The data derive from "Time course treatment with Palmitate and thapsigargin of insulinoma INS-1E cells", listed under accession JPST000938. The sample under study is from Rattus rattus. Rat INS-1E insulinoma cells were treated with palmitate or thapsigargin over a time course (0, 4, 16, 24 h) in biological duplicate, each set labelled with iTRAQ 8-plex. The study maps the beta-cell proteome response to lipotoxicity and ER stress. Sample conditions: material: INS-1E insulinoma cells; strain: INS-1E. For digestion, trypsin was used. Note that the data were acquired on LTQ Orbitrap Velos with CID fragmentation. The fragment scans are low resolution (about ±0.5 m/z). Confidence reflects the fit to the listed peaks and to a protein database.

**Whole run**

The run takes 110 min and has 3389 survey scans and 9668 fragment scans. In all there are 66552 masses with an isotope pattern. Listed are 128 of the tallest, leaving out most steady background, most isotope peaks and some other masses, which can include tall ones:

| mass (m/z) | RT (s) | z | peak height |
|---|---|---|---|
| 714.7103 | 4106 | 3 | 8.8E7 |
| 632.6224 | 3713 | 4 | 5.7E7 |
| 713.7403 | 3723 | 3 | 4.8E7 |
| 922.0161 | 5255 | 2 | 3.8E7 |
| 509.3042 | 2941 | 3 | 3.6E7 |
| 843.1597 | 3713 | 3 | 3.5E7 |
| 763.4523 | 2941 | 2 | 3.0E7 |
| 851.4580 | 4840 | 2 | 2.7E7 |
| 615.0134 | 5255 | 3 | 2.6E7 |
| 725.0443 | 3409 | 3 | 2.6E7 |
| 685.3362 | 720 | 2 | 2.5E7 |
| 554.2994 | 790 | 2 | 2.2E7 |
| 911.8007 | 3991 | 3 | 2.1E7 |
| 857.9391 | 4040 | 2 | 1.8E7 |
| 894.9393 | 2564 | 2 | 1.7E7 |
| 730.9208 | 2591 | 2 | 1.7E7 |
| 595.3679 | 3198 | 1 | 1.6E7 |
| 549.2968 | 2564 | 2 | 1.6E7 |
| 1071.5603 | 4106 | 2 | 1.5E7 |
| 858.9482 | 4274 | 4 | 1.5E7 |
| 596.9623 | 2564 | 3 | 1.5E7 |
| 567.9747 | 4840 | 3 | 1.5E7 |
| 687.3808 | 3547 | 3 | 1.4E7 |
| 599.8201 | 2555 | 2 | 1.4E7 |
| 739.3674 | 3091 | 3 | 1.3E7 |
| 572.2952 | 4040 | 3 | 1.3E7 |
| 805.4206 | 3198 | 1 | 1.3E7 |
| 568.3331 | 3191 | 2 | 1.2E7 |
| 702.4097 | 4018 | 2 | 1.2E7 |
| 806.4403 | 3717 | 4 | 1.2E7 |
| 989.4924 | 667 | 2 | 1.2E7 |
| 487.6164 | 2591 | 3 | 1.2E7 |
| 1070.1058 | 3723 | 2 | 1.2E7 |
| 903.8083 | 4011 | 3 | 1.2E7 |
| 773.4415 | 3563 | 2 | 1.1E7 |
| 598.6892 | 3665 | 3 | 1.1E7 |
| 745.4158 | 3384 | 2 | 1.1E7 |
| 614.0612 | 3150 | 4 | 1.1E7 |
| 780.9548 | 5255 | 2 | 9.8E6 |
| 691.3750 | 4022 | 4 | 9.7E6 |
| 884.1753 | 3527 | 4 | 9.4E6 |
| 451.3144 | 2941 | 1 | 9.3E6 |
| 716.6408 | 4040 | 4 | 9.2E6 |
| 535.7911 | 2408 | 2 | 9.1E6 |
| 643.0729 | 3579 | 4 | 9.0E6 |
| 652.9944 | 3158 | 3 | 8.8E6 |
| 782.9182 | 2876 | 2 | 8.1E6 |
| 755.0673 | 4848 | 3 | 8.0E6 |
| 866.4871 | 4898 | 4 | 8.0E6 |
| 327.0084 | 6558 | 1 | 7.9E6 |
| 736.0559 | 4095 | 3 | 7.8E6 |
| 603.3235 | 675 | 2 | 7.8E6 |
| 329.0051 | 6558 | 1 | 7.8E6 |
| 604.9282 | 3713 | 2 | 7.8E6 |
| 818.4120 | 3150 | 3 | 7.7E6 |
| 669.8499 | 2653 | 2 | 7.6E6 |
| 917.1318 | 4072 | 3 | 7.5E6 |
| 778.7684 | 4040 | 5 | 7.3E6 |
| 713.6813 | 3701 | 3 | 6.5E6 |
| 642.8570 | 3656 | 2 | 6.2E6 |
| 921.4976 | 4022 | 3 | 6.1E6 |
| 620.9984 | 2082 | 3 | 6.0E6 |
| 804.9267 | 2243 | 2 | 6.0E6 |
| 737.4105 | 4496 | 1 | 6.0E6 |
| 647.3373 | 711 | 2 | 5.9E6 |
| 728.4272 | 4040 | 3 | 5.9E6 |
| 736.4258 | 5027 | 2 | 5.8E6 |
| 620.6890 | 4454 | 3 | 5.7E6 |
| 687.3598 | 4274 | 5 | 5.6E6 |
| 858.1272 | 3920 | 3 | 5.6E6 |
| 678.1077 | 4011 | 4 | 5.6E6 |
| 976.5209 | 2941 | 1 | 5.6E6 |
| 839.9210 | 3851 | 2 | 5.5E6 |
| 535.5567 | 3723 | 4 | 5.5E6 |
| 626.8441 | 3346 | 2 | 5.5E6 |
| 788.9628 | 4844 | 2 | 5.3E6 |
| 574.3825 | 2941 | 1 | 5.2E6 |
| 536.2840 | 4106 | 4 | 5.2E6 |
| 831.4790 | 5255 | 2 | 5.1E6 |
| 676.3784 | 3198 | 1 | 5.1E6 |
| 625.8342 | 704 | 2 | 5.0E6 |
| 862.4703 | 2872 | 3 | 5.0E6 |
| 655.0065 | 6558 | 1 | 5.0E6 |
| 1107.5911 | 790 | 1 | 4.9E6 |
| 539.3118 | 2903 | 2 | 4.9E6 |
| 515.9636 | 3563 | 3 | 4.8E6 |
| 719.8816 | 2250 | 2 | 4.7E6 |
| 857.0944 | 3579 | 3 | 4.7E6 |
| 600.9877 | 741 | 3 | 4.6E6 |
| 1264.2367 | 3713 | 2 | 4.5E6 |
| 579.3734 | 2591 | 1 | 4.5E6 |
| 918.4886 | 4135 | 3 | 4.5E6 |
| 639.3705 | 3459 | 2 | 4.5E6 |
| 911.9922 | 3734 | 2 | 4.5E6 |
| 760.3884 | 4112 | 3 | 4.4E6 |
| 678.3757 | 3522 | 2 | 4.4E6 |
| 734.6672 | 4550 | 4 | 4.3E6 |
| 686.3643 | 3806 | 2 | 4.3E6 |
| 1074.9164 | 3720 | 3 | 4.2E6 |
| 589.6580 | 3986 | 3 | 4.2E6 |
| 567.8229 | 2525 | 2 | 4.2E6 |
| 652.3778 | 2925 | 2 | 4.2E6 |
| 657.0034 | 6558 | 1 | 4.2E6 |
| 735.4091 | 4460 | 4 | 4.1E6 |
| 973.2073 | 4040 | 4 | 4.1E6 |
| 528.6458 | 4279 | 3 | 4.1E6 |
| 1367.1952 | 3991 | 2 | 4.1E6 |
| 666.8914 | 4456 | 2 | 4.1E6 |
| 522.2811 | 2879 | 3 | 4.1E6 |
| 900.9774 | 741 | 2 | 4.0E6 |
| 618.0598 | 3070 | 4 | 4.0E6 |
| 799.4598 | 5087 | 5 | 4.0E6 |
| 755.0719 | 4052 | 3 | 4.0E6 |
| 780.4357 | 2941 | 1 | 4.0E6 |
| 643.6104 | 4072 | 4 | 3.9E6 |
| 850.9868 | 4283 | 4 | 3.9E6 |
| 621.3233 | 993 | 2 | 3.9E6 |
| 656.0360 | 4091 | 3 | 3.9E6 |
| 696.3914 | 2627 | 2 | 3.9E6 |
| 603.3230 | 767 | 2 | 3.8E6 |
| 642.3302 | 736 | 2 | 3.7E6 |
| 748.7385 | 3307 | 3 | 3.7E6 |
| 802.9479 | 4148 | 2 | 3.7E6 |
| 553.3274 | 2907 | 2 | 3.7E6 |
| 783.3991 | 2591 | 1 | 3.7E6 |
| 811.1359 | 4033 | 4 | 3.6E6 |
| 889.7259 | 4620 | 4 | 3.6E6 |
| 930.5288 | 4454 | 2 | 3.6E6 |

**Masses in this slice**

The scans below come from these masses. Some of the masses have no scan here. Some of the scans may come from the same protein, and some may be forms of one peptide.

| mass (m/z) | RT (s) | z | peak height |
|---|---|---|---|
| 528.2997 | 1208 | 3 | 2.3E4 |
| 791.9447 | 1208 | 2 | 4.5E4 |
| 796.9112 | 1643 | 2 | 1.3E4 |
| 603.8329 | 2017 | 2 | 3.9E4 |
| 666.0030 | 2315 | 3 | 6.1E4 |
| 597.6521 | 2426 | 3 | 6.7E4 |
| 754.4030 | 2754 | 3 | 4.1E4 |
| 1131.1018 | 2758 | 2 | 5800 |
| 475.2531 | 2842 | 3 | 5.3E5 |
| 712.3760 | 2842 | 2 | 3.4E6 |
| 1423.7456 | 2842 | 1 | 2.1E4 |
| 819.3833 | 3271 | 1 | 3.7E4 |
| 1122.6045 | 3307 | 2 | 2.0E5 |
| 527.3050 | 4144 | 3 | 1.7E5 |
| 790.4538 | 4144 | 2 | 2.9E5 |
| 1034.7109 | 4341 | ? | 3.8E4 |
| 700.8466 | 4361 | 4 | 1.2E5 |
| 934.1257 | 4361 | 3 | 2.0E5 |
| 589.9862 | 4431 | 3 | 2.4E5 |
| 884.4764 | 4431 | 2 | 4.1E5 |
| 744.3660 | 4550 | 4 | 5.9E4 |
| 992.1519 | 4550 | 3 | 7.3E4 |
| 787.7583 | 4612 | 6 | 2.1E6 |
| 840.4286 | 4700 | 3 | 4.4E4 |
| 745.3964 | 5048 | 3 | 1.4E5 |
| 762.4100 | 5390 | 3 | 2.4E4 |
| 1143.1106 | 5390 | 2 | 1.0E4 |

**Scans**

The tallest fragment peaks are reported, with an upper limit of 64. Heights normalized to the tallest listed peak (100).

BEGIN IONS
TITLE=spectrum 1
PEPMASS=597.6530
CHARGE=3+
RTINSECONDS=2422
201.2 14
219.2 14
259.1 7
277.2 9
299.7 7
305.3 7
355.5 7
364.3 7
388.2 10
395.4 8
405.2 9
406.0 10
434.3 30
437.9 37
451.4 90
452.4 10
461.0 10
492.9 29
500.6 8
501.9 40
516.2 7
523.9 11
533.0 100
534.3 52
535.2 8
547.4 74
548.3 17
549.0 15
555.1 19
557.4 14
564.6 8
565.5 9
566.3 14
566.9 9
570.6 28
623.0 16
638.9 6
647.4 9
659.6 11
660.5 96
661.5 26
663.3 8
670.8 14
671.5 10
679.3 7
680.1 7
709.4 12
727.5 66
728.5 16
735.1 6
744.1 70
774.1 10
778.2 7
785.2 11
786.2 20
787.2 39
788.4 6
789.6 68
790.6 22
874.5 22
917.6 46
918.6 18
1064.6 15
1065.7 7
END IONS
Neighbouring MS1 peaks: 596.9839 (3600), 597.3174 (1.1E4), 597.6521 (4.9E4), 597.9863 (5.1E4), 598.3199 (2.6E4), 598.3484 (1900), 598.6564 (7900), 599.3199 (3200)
Interpretation: (+304.21)-EIIEQM(+15.99)EM(+15.99)K(+304.21) (0.99)
Source protein: Exocyst complex component 5 (Exoc5, P97878, Rattus norvegicus)
Annotated peaks:
m/z 533.0: b_6(2+)
m/z 660.5: b_3
m/z 451.4: y_1
m/z 547.4: b_2
m/z 789.6: b_4
m/z 727.5: y_3
m/z 917.6: b_5
m/z 501.9: y_5(2+)
m/z 437.9: y_4(2+)
m/z 434.3: b_1
m/z 492.9: y_5-18(2+)
m/z 661.5: b_3 13C
m/z 874.5: y_4
m/z 790.6: b_4 13C
m/z 918.6: b_5 13C
m/z 548.3: b_2 13C
m/z 623.0: y_7(2+)
m/z 728.5: y_3 13C
m/z 1064.6: b_6
m/z 557.4: y_6-18(2+)
m/z 566.3: y_6(2+)
m/z 709.4: y_3-18
m/z 523.9: b_6-18(2+)
m/z 452.4: y_1 13C
m/z 395.4: b_4(2+)
m/z 364.3: y_3(2+)
m/z 679.3: y_8(2+)
m/z 299.7: y_2(2+)
m/z 1065.7: b_6 13C

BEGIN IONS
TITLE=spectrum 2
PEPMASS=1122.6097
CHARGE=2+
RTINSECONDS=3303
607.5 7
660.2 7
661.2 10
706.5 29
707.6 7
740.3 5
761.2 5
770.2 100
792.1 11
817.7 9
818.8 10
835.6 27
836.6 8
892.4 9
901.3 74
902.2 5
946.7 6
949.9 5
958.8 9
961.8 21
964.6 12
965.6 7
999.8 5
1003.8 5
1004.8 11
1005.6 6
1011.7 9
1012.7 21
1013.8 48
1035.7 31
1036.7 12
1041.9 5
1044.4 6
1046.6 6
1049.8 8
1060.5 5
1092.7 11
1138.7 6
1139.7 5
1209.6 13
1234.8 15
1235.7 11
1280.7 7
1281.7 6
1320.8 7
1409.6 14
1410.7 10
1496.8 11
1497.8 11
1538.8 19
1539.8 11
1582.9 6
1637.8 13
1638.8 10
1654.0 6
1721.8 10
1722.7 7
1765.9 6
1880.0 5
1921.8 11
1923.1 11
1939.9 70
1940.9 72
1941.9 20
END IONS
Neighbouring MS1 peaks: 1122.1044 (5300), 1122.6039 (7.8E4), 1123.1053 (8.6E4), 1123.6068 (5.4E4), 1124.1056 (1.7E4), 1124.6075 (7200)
Interpretation: (+42.01)-SQADFDK(+304.21)AAEEVK(+304.21)R (0.99)
Source protein: Acyl-CoA-binding protein (Dbi, P11030, Rattus norvegicus)
Annotated peaks:
m/z 770.2: y_8(2+)
m/z 901.3: y_10(2+)
m/z 1035.7: y_6
m/z 706.5: y_3
m/z 835.6: y_4
m/z 1538.8: b_11
m/z 1409.6: b_10
m/z 1209.6: b_8
m/z 1637.8: b_12
m/z 964.6: y_5
m/z 1036.7: y_6 13C
m/z 1539.8: b_11 13C
m/z 1410.7: b_10 13C
m/z 1638.8: b_12 13C
m/z 958.8: y_11(2+)
m/z 836.6: y_4 13C
m/z 965.6: y_5 13C
m/z 1280.7: b_9
m/z 607.5: y_2
m/z 707.6: y_3 13C
m/z 946.7: y_5-18
m/z 1281.7: b_9 13C
m/z 1138.7: b_7
m/z 1654.0: y_9
m/z 1139.7: b_7 13C

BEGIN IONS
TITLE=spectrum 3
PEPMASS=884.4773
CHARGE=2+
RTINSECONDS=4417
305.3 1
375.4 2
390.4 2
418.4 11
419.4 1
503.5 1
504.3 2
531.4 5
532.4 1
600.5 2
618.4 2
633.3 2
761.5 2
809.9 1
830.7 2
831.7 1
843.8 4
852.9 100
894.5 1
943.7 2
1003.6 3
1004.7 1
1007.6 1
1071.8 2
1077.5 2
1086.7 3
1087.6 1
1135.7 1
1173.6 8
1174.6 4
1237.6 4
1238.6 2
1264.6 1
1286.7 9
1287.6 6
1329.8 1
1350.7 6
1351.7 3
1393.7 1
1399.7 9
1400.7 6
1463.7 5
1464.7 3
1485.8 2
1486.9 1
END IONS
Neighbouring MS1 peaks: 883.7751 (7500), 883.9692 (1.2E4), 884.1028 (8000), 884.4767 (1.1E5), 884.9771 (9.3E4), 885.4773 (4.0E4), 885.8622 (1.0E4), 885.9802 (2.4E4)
Interpretation: (+304.21)-LLSM(+15.99)ELQEELSR (0.99)
Source protein: Canopy 4 homolog (Zebrafish) (Cnpy4, B1WC84, Rattus norvegicus)
Annotated peaks:
m/z 418.4: b_1
m/z 1350.7: y_11
m/z 531.4: b_2
m/z 1237.6: y_10
m/z 1351.7: y_11 13C
m/z 1003.6: y_8
m/z 504.3: y_4
m/z 1238.6: y_10 13C
m/z 761.5: y_6
m/z 618.4: b_3
m/z 633.3: y_5
m/z 1007.6: b_6
m/z 532.4: b_2 13C
m/z 1393.7: b_9
m/z 503.5: a_2
m/z 419.4: b_1 13C
m/z 1004.7: y_8 13C

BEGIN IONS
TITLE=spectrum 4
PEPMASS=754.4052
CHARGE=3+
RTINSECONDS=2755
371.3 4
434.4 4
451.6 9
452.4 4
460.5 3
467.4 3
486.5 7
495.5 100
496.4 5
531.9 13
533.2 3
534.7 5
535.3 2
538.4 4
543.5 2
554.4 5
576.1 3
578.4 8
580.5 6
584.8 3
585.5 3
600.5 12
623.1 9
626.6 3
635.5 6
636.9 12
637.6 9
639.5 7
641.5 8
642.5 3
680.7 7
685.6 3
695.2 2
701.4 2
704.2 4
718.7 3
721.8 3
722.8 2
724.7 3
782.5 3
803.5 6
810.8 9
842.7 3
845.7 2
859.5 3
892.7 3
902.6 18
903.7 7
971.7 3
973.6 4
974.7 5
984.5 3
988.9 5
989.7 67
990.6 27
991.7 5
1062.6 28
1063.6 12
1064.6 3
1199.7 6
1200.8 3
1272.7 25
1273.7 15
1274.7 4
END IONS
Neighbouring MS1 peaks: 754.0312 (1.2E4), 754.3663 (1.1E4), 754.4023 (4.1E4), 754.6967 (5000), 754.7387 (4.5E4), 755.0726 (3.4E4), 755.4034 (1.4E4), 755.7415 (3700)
Interpretation: (+304.21)-DSAPQVC(+57.02)PIPPEQSK(+304.21) (0.99)
Source protein: Serine/threonine-protein kinase MRCK beta (Cdc42bpb, Q7TT49, Rattus norvegicus)
Annotated peaks:
m/z 495.5: y_6(2+)
m/z 989.7: y_6
m/z 1062.6: b_7
m/z 990.6: y_6 13C
m/z 1272.7: b_9
m/z 902.6: b_6
m/z 1273.7: b_9 13C
m/z 531.9: b_7(2+)
m/z 600.5: y_8(2+)
m/z 1063.6: b_7 13C
m/z 636.9: b_9(2+)
m/z 578.4: b_3
m/z 903.7: b_6 13C
m/z 803.5: b_5
m/z 1199.7: y_8
m/z 434.4: y_1-17
m/z 538.4: y_2
m/z 971.7: y_6-18
m/z 892.7: y_5
m/z 685.6: b_10(2+)
m/z 1200.8: y_8 13C
m/z 842.7: y_12(2+)

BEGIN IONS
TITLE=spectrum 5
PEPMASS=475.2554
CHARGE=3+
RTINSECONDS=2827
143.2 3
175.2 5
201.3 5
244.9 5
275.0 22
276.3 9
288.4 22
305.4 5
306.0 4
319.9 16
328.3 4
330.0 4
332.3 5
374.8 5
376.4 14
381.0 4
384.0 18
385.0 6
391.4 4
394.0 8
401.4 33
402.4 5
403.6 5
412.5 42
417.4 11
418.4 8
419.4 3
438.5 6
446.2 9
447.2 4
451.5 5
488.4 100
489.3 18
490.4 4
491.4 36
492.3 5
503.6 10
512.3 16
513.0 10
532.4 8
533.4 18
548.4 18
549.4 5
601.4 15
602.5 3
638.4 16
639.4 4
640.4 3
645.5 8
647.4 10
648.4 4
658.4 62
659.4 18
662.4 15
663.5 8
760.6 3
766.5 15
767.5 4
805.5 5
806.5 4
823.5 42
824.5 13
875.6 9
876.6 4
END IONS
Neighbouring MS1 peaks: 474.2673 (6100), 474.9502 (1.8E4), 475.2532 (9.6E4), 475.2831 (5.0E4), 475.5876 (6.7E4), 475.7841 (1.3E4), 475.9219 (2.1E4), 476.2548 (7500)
Interpretation: (+304.21)-ADFQGISPER (0.99)
Source protein: Dolichyl-diphosphooligosaccharide--protein glycosyltransferase subunit DAD1 (Dad1, P61805, Rattus norvegicus)
Annotated peaks:
m/z 488.4: y_4
m/z 658.4: y_6
m/z 412.5: b_5(2+)
m/z 823.5: b_5
m/z 491.4: b_2
m/z 401.4: y_3
m/z 659.4: y_6 13C
m/z 384.0: b_4(2+)
m/z 489.3: y_4 13C
m/z 638.4: b_3
m/z 512.3: b_7(2+)
m/z 319.9: b_3(2+)
m/z 766.5: b_4
m/z 601.4: y_5
m/z 376.4: b_1
m/z 824.5: b_5 13C
m/z 503.6: b_7-18(2+)
m/z 394.0: y_7(2+)
m/z 175.2: y_1
m/z 492.3: b_2 13C
m/z 402.4: y_3 13C
m/z 201.3: y_3(2+)
m/z 805.5: b_5-18
m/z 767.5: b_4 13C
m/z 639.4: b_3 13C
m/z 602.5: y_5 13C

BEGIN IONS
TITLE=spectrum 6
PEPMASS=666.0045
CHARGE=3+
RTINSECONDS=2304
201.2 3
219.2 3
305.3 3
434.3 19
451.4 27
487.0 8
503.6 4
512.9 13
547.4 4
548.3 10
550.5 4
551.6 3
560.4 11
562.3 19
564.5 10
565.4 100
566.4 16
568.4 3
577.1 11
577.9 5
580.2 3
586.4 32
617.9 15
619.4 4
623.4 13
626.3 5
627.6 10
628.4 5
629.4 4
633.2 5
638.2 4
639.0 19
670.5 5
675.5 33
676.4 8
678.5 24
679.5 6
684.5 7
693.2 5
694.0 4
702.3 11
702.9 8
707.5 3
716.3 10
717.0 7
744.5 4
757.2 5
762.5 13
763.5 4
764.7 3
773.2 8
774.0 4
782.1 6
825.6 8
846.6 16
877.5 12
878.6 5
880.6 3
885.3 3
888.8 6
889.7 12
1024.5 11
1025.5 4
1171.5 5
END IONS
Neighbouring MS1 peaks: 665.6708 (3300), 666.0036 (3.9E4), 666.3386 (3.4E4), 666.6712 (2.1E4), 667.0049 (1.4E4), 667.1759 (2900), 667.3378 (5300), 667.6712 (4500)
Interpretation: (+304.21)-EQLSDM(+15.99)MM(+31.99)INK(+304.21) (0.50) or (+304.21)-EQLSDM(+15.99)M(+31.99)MINK(+304.21) (0.40)
Source protein: IQ motif containing GTPase activating protein 1 (Iqgap1, A0A8I6AJK7, Rattus norvegicus)
Annotated peaks (best match):
m/z 565.4: y_2
m/z 675.5: b_3
m/z 451.4: y_1
m/z 678.5: y_3
m/z 434.3: b_1
m/z 562.3: b_2
m/z 566.4: y_2 13C
m/z 617.9: y_7(2+)
m/z 762.5: b_4
m/z 512.9: b_6(2+)
m/z 877.5: b_5
m/z 1024.5: b_6
m/z 560.4: y_6(2+)
m/z 716.3: b_9(2+)
m/z 548.3: y_2-17
m/z 676.4: b_3 13C
m/z 487.0: y_5(2+)
m/z 782.1: y_10(2+)
m/z 679.5: y_3 13C
m/z 878.6: b_5 13C
m/z 744.5: b_4-18
m/z 763.5: b_4 13C
m/z 1025.5: b_6 13C
m/z 547.4: y_2-18
m/z 707.5: b_9-18(2+)

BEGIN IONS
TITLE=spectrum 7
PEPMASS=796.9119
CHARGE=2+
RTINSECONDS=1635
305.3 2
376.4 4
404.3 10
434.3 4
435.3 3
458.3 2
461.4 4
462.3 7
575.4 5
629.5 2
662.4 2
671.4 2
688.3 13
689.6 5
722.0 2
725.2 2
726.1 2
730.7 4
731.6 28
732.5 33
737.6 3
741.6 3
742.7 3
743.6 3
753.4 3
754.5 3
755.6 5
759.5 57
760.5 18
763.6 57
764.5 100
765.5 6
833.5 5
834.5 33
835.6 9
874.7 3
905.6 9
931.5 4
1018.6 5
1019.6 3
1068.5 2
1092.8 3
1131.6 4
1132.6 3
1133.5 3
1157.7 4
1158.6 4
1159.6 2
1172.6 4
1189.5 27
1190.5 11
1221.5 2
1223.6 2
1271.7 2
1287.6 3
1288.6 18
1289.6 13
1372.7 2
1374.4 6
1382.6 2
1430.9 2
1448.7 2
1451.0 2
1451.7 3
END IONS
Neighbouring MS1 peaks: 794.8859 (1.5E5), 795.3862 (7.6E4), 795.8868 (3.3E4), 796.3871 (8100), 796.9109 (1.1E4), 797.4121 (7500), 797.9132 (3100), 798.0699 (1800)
Interpretation: (+304.21)-VGNSGDAPELSSR (0.99)
Source protein: Leucine zipper protein 1 (Luzp1, Q9ESV1, Rattus norvegicus)
Annotated peaks:
m/z 759.5: y_7
m/z 834.5: b_6
m/z 1189.5: y_12
m/z 760.5: y_7 13C
m/z 688.3: y_6
m/z 1190.5: y_12 13C
m/z 404.3: b_1
m/z 905.6: b_7
m/z 835.6: b_6 13C
m/z 462.3: y_4
m/z 1018.6: y_10
m/z 575.4: b_3
m/z 1131.6: b_9
m/z 931.5: y_9
m/z 1172.6: y_12-17
m/z 461.4: b_2
m/z 376.4: a_1
m/z 1019.6: y_10 13C
m/z 662.4: b_4
m/z 671.4: y_6-17

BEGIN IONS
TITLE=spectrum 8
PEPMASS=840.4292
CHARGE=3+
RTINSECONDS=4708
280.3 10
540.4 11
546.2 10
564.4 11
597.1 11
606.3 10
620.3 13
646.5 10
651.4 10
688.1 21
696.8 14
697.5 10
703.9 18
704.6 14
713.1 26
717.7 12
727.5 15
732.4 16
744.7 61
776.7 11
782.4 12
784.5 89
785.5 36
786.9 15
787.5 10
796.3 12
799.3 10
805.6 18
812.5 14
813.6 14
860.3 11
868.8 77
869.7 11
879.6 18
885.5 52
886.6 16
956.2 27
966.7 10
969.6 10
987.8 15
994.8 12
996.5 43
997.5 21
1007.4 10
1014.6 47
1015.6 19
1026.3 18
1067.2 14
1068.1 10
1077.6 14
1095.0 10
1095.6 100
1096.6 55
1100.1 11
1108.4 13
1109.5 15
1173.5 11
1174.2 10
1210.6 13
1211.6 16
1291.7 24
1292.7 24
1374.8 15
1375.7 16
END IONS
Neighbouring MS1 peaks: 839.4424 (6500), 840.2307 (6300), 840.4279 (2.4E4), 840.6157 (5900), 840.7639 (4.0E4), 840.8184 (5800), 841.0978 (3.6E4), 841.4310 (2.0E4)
Interpretation: (+304.21)-AVAGEFSEPVTLETPAFM(+15.99)FR (0.99)
Source protein: Fibronectin type III and SPRY domain-containing protein 1 (Fsd1, A0A9K3Y875, Rattus norvegicus)
Annotated peaks:
m/z 1095.6: b_8
m/z 784.5: y_6
m/z 868.8: b_14(2+)
m/z 744.7: b_12-18(2+)
m/z 1096.6: b_8 13C
m/z 885.5: y_7
m/z 1014.6: y_8
m/z 996.5: y_8-18
m/z 785.5: y_6 13C
m/z 713.1: y_12(2+)
m/z 1291.7: b_10
m/z 688.1: b_11-18(2+)
m/z 1015.6: y_8 13C
m/z 1026.3: b_17(2+)
m/z 879.6: b_6
m/z 732.4: b_5
m/z 886.6: y_7 13C
m/z 1211.6: y_10-17
m/z 987.8: y_17(2+)
m/z 1374.8: b_11-18
m/z 696.8: b_11(2+)
m/z 1210.6: y_10-18
m/z 564.4: y_9(2+)
m/z 966.7: b_7
m/z 646.5: b_10(2+)

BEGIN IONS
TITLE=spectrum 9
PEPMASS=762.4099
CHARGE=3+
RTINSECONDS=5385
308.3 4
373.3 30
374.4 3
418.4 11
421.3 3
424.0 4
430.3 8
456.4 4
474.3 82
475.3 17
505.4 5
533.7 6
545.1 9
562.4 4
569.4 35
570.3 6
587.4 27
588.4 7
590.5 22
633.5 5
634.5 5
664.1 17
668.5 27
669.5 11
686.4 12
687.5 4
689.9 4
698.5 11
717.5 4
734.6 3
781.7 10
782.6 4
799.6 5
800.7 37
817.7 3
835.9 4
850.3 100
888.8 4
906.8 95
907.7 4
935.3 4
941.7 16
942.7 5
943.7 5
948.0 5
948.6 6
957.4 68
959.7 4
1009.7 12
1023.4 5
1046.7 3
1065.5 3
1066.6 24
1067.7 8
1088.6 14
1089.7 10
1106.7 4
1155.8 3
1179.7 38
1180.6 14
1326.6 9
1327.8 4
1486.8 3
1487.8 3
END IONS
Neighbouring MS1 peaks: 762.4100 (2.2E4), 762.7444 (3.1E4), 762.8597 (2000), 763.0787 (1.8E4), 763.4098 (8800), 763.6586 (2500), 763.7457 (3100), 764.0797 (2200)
Interpretation: (+304.21)-LSEDPYGIFC(+57.02)LVLTPTR (0.99)
Source protein: Probable ATP-dependent RNA helicase DDX49 (rCG_38846, A6KA65, Rattus norvegicus)
Annotated peaks:
m/z 850.3: b_12(2+)
m/z 906.8: b_13(2+)
m/z 474.3: y_4
m/z 957.4: b_14(2+)
m/z 1179.7: b_8
m/z 800.7: b_11(2+)
m/z 569.4: y_5-18
m/z 373.3: y_3
m/z 668.5: y_6-18
m/z 587.4: y_5
m/z 1066.6: b_7
m/z 590.5: b_8(2+)
m/z 664.1: b_9(2+)
m/z 475.3: y_4 13C
m/z 1180.6: b_8 13C
m/z 686.4: y_6
m/z 1009.7: b_6
m/z 418.4: b_1
m/z 669.5: y_6-18 13C
m/z 1326.6: b_9
m/z 1067.7: b_7 13C
m/z 588.4: y_5 13C
m/z 570.3: y_5-18 13C
m/z 799.6: y_7
m/z 505.4: b_2
m/z 948.0: b_14-18(2+)
m/z 634.5: b_3
m/z 687.5: y_6 13C
m/z 1106.7: y_9
m/z 1327.8: b_9 13C
m/z 959.7: y_8
m/z 456.4: y_4-18
m/z 1487.8: b_10 13C
m/z 374.4: y_3 13C
m/z 1486.8: b_10

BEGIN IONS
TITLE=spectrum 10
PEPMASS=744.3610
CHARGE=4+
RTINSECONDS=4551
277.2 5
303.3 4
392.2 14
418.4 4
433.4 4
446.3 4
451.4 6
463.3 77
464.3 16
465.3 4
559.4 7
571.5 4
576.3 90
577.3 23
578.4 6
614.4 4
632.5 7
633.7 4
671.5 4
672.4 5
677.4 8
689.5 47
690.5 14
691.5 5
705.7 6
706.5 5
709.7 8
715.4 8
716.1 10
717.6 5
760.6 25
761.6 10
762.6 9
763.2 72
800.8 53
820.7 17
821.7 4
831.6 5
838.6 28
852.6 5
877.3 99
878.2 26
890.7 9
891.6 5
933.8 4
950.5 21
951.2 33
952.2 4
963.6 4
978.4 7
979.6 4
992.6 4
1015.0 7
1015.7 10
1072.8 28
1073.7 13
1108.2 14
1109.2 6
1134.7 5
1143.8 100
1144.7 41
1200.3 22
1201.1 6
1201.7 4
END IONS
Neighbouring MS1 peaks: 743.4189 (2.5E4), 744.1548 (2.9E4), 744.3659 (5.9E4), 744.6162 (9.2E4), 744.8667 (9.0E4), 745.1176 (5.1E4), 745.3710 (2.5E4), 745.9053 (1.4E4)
Interpretation: (+304.21)-QC(+57.02)QEGAYLRNDIFEDAAILC(+57.02)QR (0.90)
Source protein: Exocyst complex component 5 (Exoc5, P97878, Rattus norvegicus)
Annotated peaks:
m/z 1143.8: b_17(2+)
m/z 877.3: b_12(2+)
m/z 576.3: y_4
m/z 463.3: y_3
m/z 763.2: b_10(2+)
m/z 689.5: y_5
m/z 1072.8: b_15(2+)
m/z 760.6: y_6
m/z 577.3: y_4 13C
m/z 1200.3: b_18(2+)
m/z 950.5: b_13(2+) or a_6
m/z 820.7: b_11(2+)
m/z 464.3: y_3 13C
m/z 690.5: y_5 13C
m/z 1108.2: b_16(2+)
m/z 761.6: y_6 13C
m/z 978.4: b_6
m/z 559.4: y_4-17
m/z 1015.0: b_14(2+)
m/z 831.6: y_7
m/z 672.4: y_5-17
m/z 303.3: y_2
m/z 671.5: y_5-18
m/z 433.4: b_1
m/z 446.3: y_3-17

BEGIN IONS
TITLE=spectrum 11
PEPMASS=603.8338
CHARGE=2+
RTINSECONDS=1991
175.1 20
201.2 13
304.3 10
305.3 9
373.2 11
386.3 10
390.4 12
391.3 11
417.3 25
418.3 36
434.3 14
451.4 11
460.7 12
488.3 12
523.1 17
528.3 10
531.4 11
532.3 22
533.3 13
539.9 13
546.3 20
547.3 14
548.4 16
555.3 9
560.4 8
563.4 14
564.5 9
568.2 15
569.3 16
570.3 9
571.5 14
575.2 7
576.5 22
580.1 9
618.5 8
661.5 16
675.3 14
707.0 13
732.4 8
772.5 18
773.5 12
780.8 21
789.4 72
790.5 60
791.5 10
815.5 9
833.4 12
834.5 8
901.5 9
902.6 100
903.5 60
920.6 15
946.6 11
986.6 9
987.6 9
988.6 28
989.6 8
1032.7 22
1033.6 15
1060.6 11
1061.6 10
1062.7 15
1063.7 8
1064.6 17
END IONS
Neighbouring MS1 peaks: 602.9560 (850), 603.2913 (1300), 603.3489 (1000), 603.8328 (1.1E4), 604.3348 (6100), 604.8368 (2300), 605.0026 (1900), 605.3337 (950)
Interpretation: (+304.21)-INEEIER (0.50) or (+304.21)-LNEELER (0.50)
Source protein: Serine/threonine-protein kinase MRCK beta (Cdc42bpb, Q7TT49, Rattus norvegicus) (or a close relative)
Annotated peaks (best match):
m/z 789.4: y_6
m/z 418.3: b_1
m/z 417.3: y_3
m/z 1032.7: b_6
m/z 532.3: b_2
m/z 175.1: y_1
m/z 546.3: y_4
m/z 772.5: b_4-18
m/z 661.5: b_3
m/z 1033.6: b_6 13C
m/z 675.3: y_5
m/z 528.3: y_4-18

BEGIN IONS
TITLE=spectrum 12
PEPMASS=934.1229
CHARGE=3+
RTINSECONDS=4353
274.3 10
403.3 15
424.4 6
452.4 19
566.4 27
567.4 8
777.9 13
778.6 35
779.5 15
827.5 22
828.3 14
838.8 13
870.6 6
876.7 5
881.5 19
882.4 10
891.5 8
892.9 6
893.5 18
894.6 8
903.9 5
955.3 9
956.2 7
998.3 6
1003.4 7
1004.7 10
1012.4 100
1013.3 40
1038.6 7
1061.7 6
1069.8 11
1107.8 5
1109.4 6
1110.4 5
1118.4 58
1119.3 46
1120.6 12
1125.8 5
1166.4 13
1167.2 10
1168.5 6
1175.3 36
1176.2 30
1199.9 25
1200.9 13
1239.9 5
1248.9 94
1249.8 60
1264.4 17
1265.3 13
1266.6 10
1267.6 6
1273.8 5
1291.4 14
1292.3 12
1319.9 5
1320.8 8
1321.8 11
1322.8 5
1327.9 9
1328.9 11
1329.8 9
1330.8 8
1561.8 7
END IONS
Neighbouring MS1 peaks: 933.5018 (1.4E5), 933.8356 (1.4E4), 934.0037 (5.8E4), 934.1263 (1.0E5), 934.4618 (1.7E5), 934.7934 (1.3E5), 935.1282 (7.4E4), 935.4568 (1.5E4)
Interpretation: (+304.21)-FNPDIFSPGVRFPESC(+57.02)QDEVR (0.99)
Source protein: Clustered mitochondria protein homolog (Cluh, A0A0U1RRV5, Rattus norvegicus)
Annotated peaks:
m/z 1012.4: y_17(2+)
m/z 1118.4: y_19(2+)
m/z 1175.3: y_20(2+)
m/z 778.6: b_4
m/z 566.4: b_2
m/z 1199.9: b_18(2+)
m/z 452.4: b_1
m/z 893.5: y_7
m/z 1264.4: b_19(2+)
m/z 779.5: b_4 13C
m/z 403.3: y_3
m/z 838.8: y_14(2+)
m/z 1069.8: y_18(2+) or b_16-17(2+)
m/z 274.3: y_2
m/z 1266.6: y_10
m/z 894.6: y_7 13C
m/z 891.5: b_5
m/z 567.4: b_2 13C
m/z 1561.8: y_13-17
m/z 1038.6: b_6
m/z 424.4: a_1
m/z 998.3: b_15(2+)
m/z 1267.6: y_10 13C
m/z 1125.8: b_7
m/z 1107.8: b_7-18

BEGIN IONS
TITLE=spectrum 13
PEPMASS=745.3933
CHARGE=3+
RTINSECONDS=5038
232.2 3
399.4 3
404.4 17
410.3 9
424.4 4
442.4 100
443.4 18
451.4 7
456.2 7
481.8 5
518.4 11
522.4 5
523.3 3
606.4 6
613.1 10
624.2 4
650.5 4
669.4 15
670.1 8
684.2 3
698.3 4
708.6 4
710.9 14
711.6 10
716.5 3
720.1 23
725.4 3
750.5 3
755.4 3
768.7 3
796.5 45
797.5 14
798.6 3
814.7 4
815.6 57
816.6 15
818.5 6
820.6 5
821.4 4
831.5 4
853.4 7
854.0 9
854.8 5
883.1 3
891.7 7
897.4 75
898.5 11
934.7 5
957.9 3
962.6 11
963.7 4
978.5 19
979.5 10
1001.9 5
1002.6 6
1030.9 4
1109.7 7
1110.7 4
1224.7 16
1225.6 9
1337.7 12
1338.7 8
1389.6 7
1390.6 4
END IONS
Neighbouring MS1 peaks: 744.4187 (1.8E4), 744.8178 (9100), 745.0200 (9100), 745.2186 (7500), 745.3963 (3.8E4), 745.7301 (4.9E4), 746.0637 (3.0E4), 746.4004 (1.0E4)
Interpretation: (+304.21)-VNPTVFFDITAD(-18.01)GEPLGR (0.65) or (+304.21)-VNPTVFFDITADGE(-18.01)PLGR (0.20)
Source protein: Peptidyl-prolyl cis-trans isomerase A (Ppia, P10111, Rattus norvegicus)
Annotated peaks (best match):
m/z 442.4: y_4
m/z 897.4: y_9 or b_14(2+)
m/z 815.6: b_5
m/z 796.5: y_8
m/z 720.1: b_10(2+)
m/z 443.4: y_4 13C
m/z 404.4: b_1
m/z 1224.7: b_8
m/z 816.6: b_5 13C
m/z 669.4: b_9(2+)
m/z 1337.7: b_9
m/z 962.6: b_6
m/z 518.4: b_2
m/z 613.1: b_8(2+)
m/z 1225.6: b_8 13C
m/z 1338.7: b_9 13C
m/z 1109.7: b_7
m/z 934.7: a_6
m/z 963.7: b_6 13C
m/z 1110.7: b_7 13C
m/z 424.4: y_4-18
m/z 716.5: b_4
m/z 232.2: y_2
m/z 755.4: b_11(2+)
m/z 725.4: y_7

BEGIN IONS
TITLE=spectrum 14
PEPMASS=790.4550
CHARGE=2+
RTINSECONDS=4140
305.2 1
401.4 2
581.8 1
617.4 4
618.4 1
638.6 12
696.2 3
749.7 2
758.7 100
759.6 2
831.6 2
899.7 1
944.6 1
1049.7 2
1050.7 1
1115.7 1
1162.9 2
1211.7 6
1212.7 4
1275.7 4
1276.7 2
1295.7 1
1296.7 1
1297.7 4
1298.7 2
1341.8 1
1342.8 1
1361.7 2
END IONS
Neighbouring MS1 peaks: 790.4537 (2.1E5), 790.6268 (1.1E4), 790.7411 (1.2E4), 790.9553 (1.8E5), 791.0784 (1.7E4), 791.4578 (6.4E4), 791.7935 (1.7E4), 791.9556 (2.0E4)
Interpretation: (+42.01)-M(+15.99)DILK(+304.21)SEILR (0.90)
Source protein: Pre-mRNA-splicing factor 18 (Prpf18, Q9JKB8, Rattus norvegicus)
Annotated peaks:
m/z 638.6: y_8(2+)
m/z 617.4: y_5
m/z 1275.7: b_8-17
m/z 696.2: y_9(2+)
m/z 1276.7: b_8-17 13C
m/z 401.4: y_3
m/z 618.4: y_5 13C
m/z 305.2: b_2

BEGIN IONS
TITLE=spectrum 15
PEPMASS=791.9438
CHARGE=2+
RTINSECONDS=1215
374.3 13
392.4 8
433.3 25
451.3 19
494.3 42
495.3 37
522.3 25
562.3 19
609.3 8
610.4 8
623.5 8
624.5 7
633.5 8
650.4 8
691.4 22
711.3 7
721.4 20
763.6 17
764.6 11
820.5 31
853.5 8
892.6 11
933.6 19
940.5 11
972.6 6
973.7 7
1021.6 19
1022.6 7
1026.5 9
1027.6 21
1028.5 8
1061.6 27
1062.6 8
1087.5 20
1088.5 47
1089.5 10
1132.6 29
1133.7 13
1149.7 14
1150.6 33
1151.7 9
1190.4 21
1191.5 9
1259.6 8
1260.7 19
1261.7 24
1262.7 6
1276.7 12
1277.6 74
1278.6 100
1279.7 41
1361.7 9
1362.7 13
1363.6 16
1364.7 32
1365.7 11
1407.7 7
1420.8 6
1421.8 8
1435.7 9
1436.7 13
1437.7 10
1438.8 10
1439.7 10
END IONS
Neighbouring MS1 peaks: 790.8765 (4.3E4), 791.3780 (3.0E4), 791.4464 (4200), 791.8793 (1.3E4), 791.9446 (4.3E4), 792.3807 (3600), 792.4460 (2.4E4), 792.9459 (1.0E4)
Interpretation: (+304.21)-QEEELQAK(+304.21) (0.99)
Source protein: Myosin-10 (Myh10, Q9JLT0, Rattus norvegicus)
Annotated peaks:
m/z 1150.6: y_7
m/z 820.5: b_4
m/z 1132.6: b_7
m/z 1061.6: b_6
m/z 433.3: b_1
m/z 691.4: b_3
m/z 562.3: b_2
m/z 451.3: y_1
m/z 1021.6: y_6
m/z 933.6: b_5
m/z 763.6: y_4
m/z 892.6: y_5
m/z 764.6: y_4 13C
m/z 1151.7: y_7 13C
m/z 633.5: y_3-17
m/z 1062.6: b_6 13C
m/z 650.4: y_3
m/z 1022.6: y_6 13C

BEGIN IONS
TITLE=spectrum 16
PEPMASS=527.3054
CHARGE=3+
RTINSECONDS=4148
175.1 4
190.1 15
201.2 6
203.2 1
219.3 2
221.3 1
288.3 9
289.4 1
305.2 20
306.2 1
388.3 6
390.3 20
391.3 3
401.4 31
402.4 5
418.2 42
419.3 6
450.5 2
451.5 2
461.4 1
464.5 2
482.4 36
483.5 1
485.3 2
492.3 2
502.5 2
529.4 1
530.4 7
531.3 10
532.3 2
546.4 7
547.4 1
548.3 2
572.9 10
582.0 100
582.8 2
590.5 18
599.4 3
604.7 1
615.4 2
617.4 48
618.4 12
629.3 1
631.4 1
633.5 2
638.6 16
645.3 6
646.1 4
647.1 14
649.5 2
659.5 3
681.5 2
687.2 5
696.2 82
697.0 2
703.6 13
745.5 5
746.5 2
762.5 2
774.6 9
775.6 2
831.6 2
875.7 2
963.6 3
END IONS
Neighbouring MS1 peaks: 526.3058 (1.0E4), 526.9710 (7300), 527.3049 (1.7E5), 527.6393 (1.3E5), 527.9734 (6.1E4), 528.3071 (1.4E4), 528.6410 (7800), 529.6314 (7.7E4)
The same neutral mass as scan 14, in a different charge state and at about the same time. The peaks in common include that scan's b_2, y_3, y_5, y_8(2+) and y_9(2+).
Interpretation: (+42.01)-M(+15.99)DILK(+304.21)SEILR (0.99)
Source protein: Pre-mRNA-splicing factor 18 (Prpf18, Q9JKB8, Rattus norvegicus)
Annotated peaks:
m/z 582.0: y_7(2+)
m/z 696.2: y_9(2+)
m/z 617.4: y_5
m/z 418.2: b_3
m/z 482.4: b_5(2+)
m/z 401.4: y_3
m/z 305.2: b_2
m/z 390.3: a_3
m/z 590.5: b_7(2+)
m/z 638.6: y_8(2+)
m/z 190.1: b_1
m/z 647.1: b_8(2+)
m/z 703.6: b_9(2+)
m/z 618.4: y_5 13C
m/z 531.3: b_4
m/z 572.9: y_7-18(2+)
m/z 288.3: y_2
m/z 530.4: y_4
m/z 201.2: y_3(2+)
m/z 419.3: b_3 13C
m/z 402.4: y_3 13C
m/z 175.1: y_1
m/z 963.6: b_5
m/z 599.4: y_5-18
m/z 532.3: b_4 13C

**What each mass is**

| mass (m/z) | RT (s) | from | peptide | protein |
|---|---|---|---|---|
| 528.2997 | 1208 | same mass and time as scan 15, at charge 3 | (+304.21)-QEEELQAK(+304.21) | Myh10 |
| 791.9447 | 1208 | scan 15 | (+304.21)-QEEELQAK(+304.21) | Myh10 |
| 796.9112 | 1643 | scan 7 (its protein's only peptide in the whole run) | (+304.21)-VGNSGDAPELSSR | Luzp1 (rests on one peptide) |
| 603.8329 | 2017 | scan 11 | (+304.21)-INEEIER (I or L uncertain) | Cdc42bpb (or a close relative) |
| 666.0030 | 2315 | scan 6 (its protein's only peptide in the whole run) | (+304.21)-EQLSDM(+15.99)MM(+31.99)INK(+304.21) (site uncertain) | Iqgap1 (rests on one peptide) |
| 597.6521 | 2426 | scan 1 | (+304.21)-EIIEQM(+15.99)EM(+15.99)K(+304.21) | Exoc5 |
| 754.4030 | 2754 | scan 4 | (+304.21)-DSAPQVC(+57.02)PIPPEQSK(+304.21) | Cdc42bpb |
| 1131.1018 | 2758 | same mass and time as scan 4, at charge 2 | (+304.21)-DSAPQVC(+57.02)PIPPEQSK(+304.21) | Cdc42bpb |
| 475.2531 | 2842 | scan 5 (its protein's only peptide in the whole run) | (+304.21)-ADFQGISPER | Dad1 (rests on one peptide) |
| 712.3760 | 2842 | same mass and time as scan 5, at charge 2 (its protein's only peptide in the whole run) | (+304.21)-ADFQGISPER | Dad1 (rests on one peptide) |
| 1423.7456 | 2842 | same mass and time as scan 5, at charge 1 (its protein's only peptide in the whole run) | (+304.21)-ADFQGISPER | Dad1 (rests on one peptide) |
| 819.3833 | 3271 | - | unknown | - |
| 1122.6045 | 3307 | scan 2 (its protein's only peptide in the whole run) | (+42.01)-SQADFDK(+304.21)AAEEVK(+304.21)R | Dbi (rests on one peptide) |
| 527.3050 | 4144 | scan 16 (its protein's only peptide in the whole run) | (+42.01)-M(+15.99)DILK(+304.21)SEILR | Prpf18 (rests on one peptide) |
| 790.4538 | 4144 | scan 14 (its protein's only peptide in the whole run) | (+42.01)-M(+15.99)DILK(+304.21)SEILR | Prpf18 (rests on one peptide) |
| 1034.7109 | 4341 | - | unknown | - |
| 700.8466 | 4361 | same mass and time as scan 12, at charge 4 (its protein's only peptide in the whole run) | (+304.21)-FNPDIFSPGVRFPESC(+57.02)QDEVR | Cluh (rests on one peptide) |
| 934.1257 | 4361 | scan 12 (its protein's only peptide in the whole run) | (+304.21)-FNPDIFSPGVRFPESC(+57.02)QDEVR | Cluh (rests on one peptide) |
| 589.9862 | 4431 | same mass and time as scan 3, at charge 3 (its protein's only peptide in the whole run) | (+304.21)-LLSM(+15.99)ELQEELSR | Cnpy4 (rests on one peptide) |
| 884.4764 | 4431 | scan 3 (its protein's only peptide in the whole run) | (+304.21)-LLSM(+15.99)ELQEELSR | Cnpy4 (rests on one peptide) |
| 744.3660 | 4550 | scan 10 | (+304.21)-QC(+57.02)QEGAYLRNDIFEDAAILC(+57.02)QR | Exoc5 |
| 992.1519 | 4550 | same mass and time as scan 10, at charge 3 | (+304.21)-QC(+57.02)QEGAYLRNDIFEDAAILC(+57.02)QR | Exoc5 |
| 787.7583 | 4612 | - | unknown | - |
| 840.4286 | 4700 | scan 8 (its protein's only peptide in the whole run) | (+304.21)-AVAGEFSEPVTLETPAFM(+15.99)FR | Fsd1 (rests on one peptide) |
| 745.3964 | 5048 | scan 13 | (+304.21)-VNPTVFFDITAD(-18.01)GEPLGR (site uncertain) | Ppia |
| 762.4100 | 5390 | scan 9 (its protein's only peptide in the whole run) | (+304.21)-LSEDPYGIFC(+57.02)LVLTPTR | Probable ATP-dependent RNA helicase DDX49 (A6KA65) (rests on one peptide) |
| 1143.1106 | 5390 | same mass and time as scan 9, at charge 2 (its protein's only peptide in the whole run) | (+304.21)-LSEDPYGIFC(+57.02)LVLTPTR | Probable ATP-dependent RNA helicase DDX49 (A6KA65) (rests on one peptide) |

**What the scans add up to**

- Scans 1 and 10: 2 peptides of Exocyst complex component 5 (Exoc5, P97878, Rattus norvegicus). These scans cover residues 235-256 and 523-531 of its 708 residues.
- Scans 4 and 11: 2 peptides of Serine/threonine-protein kinase MRCK beta (Cdc42bpb, Q7TT49, Rattus norvegicus). These scans cover residues 490-496 and 1070-1084 of its 1713 residues. 1 of the peptides could also come from a close relative.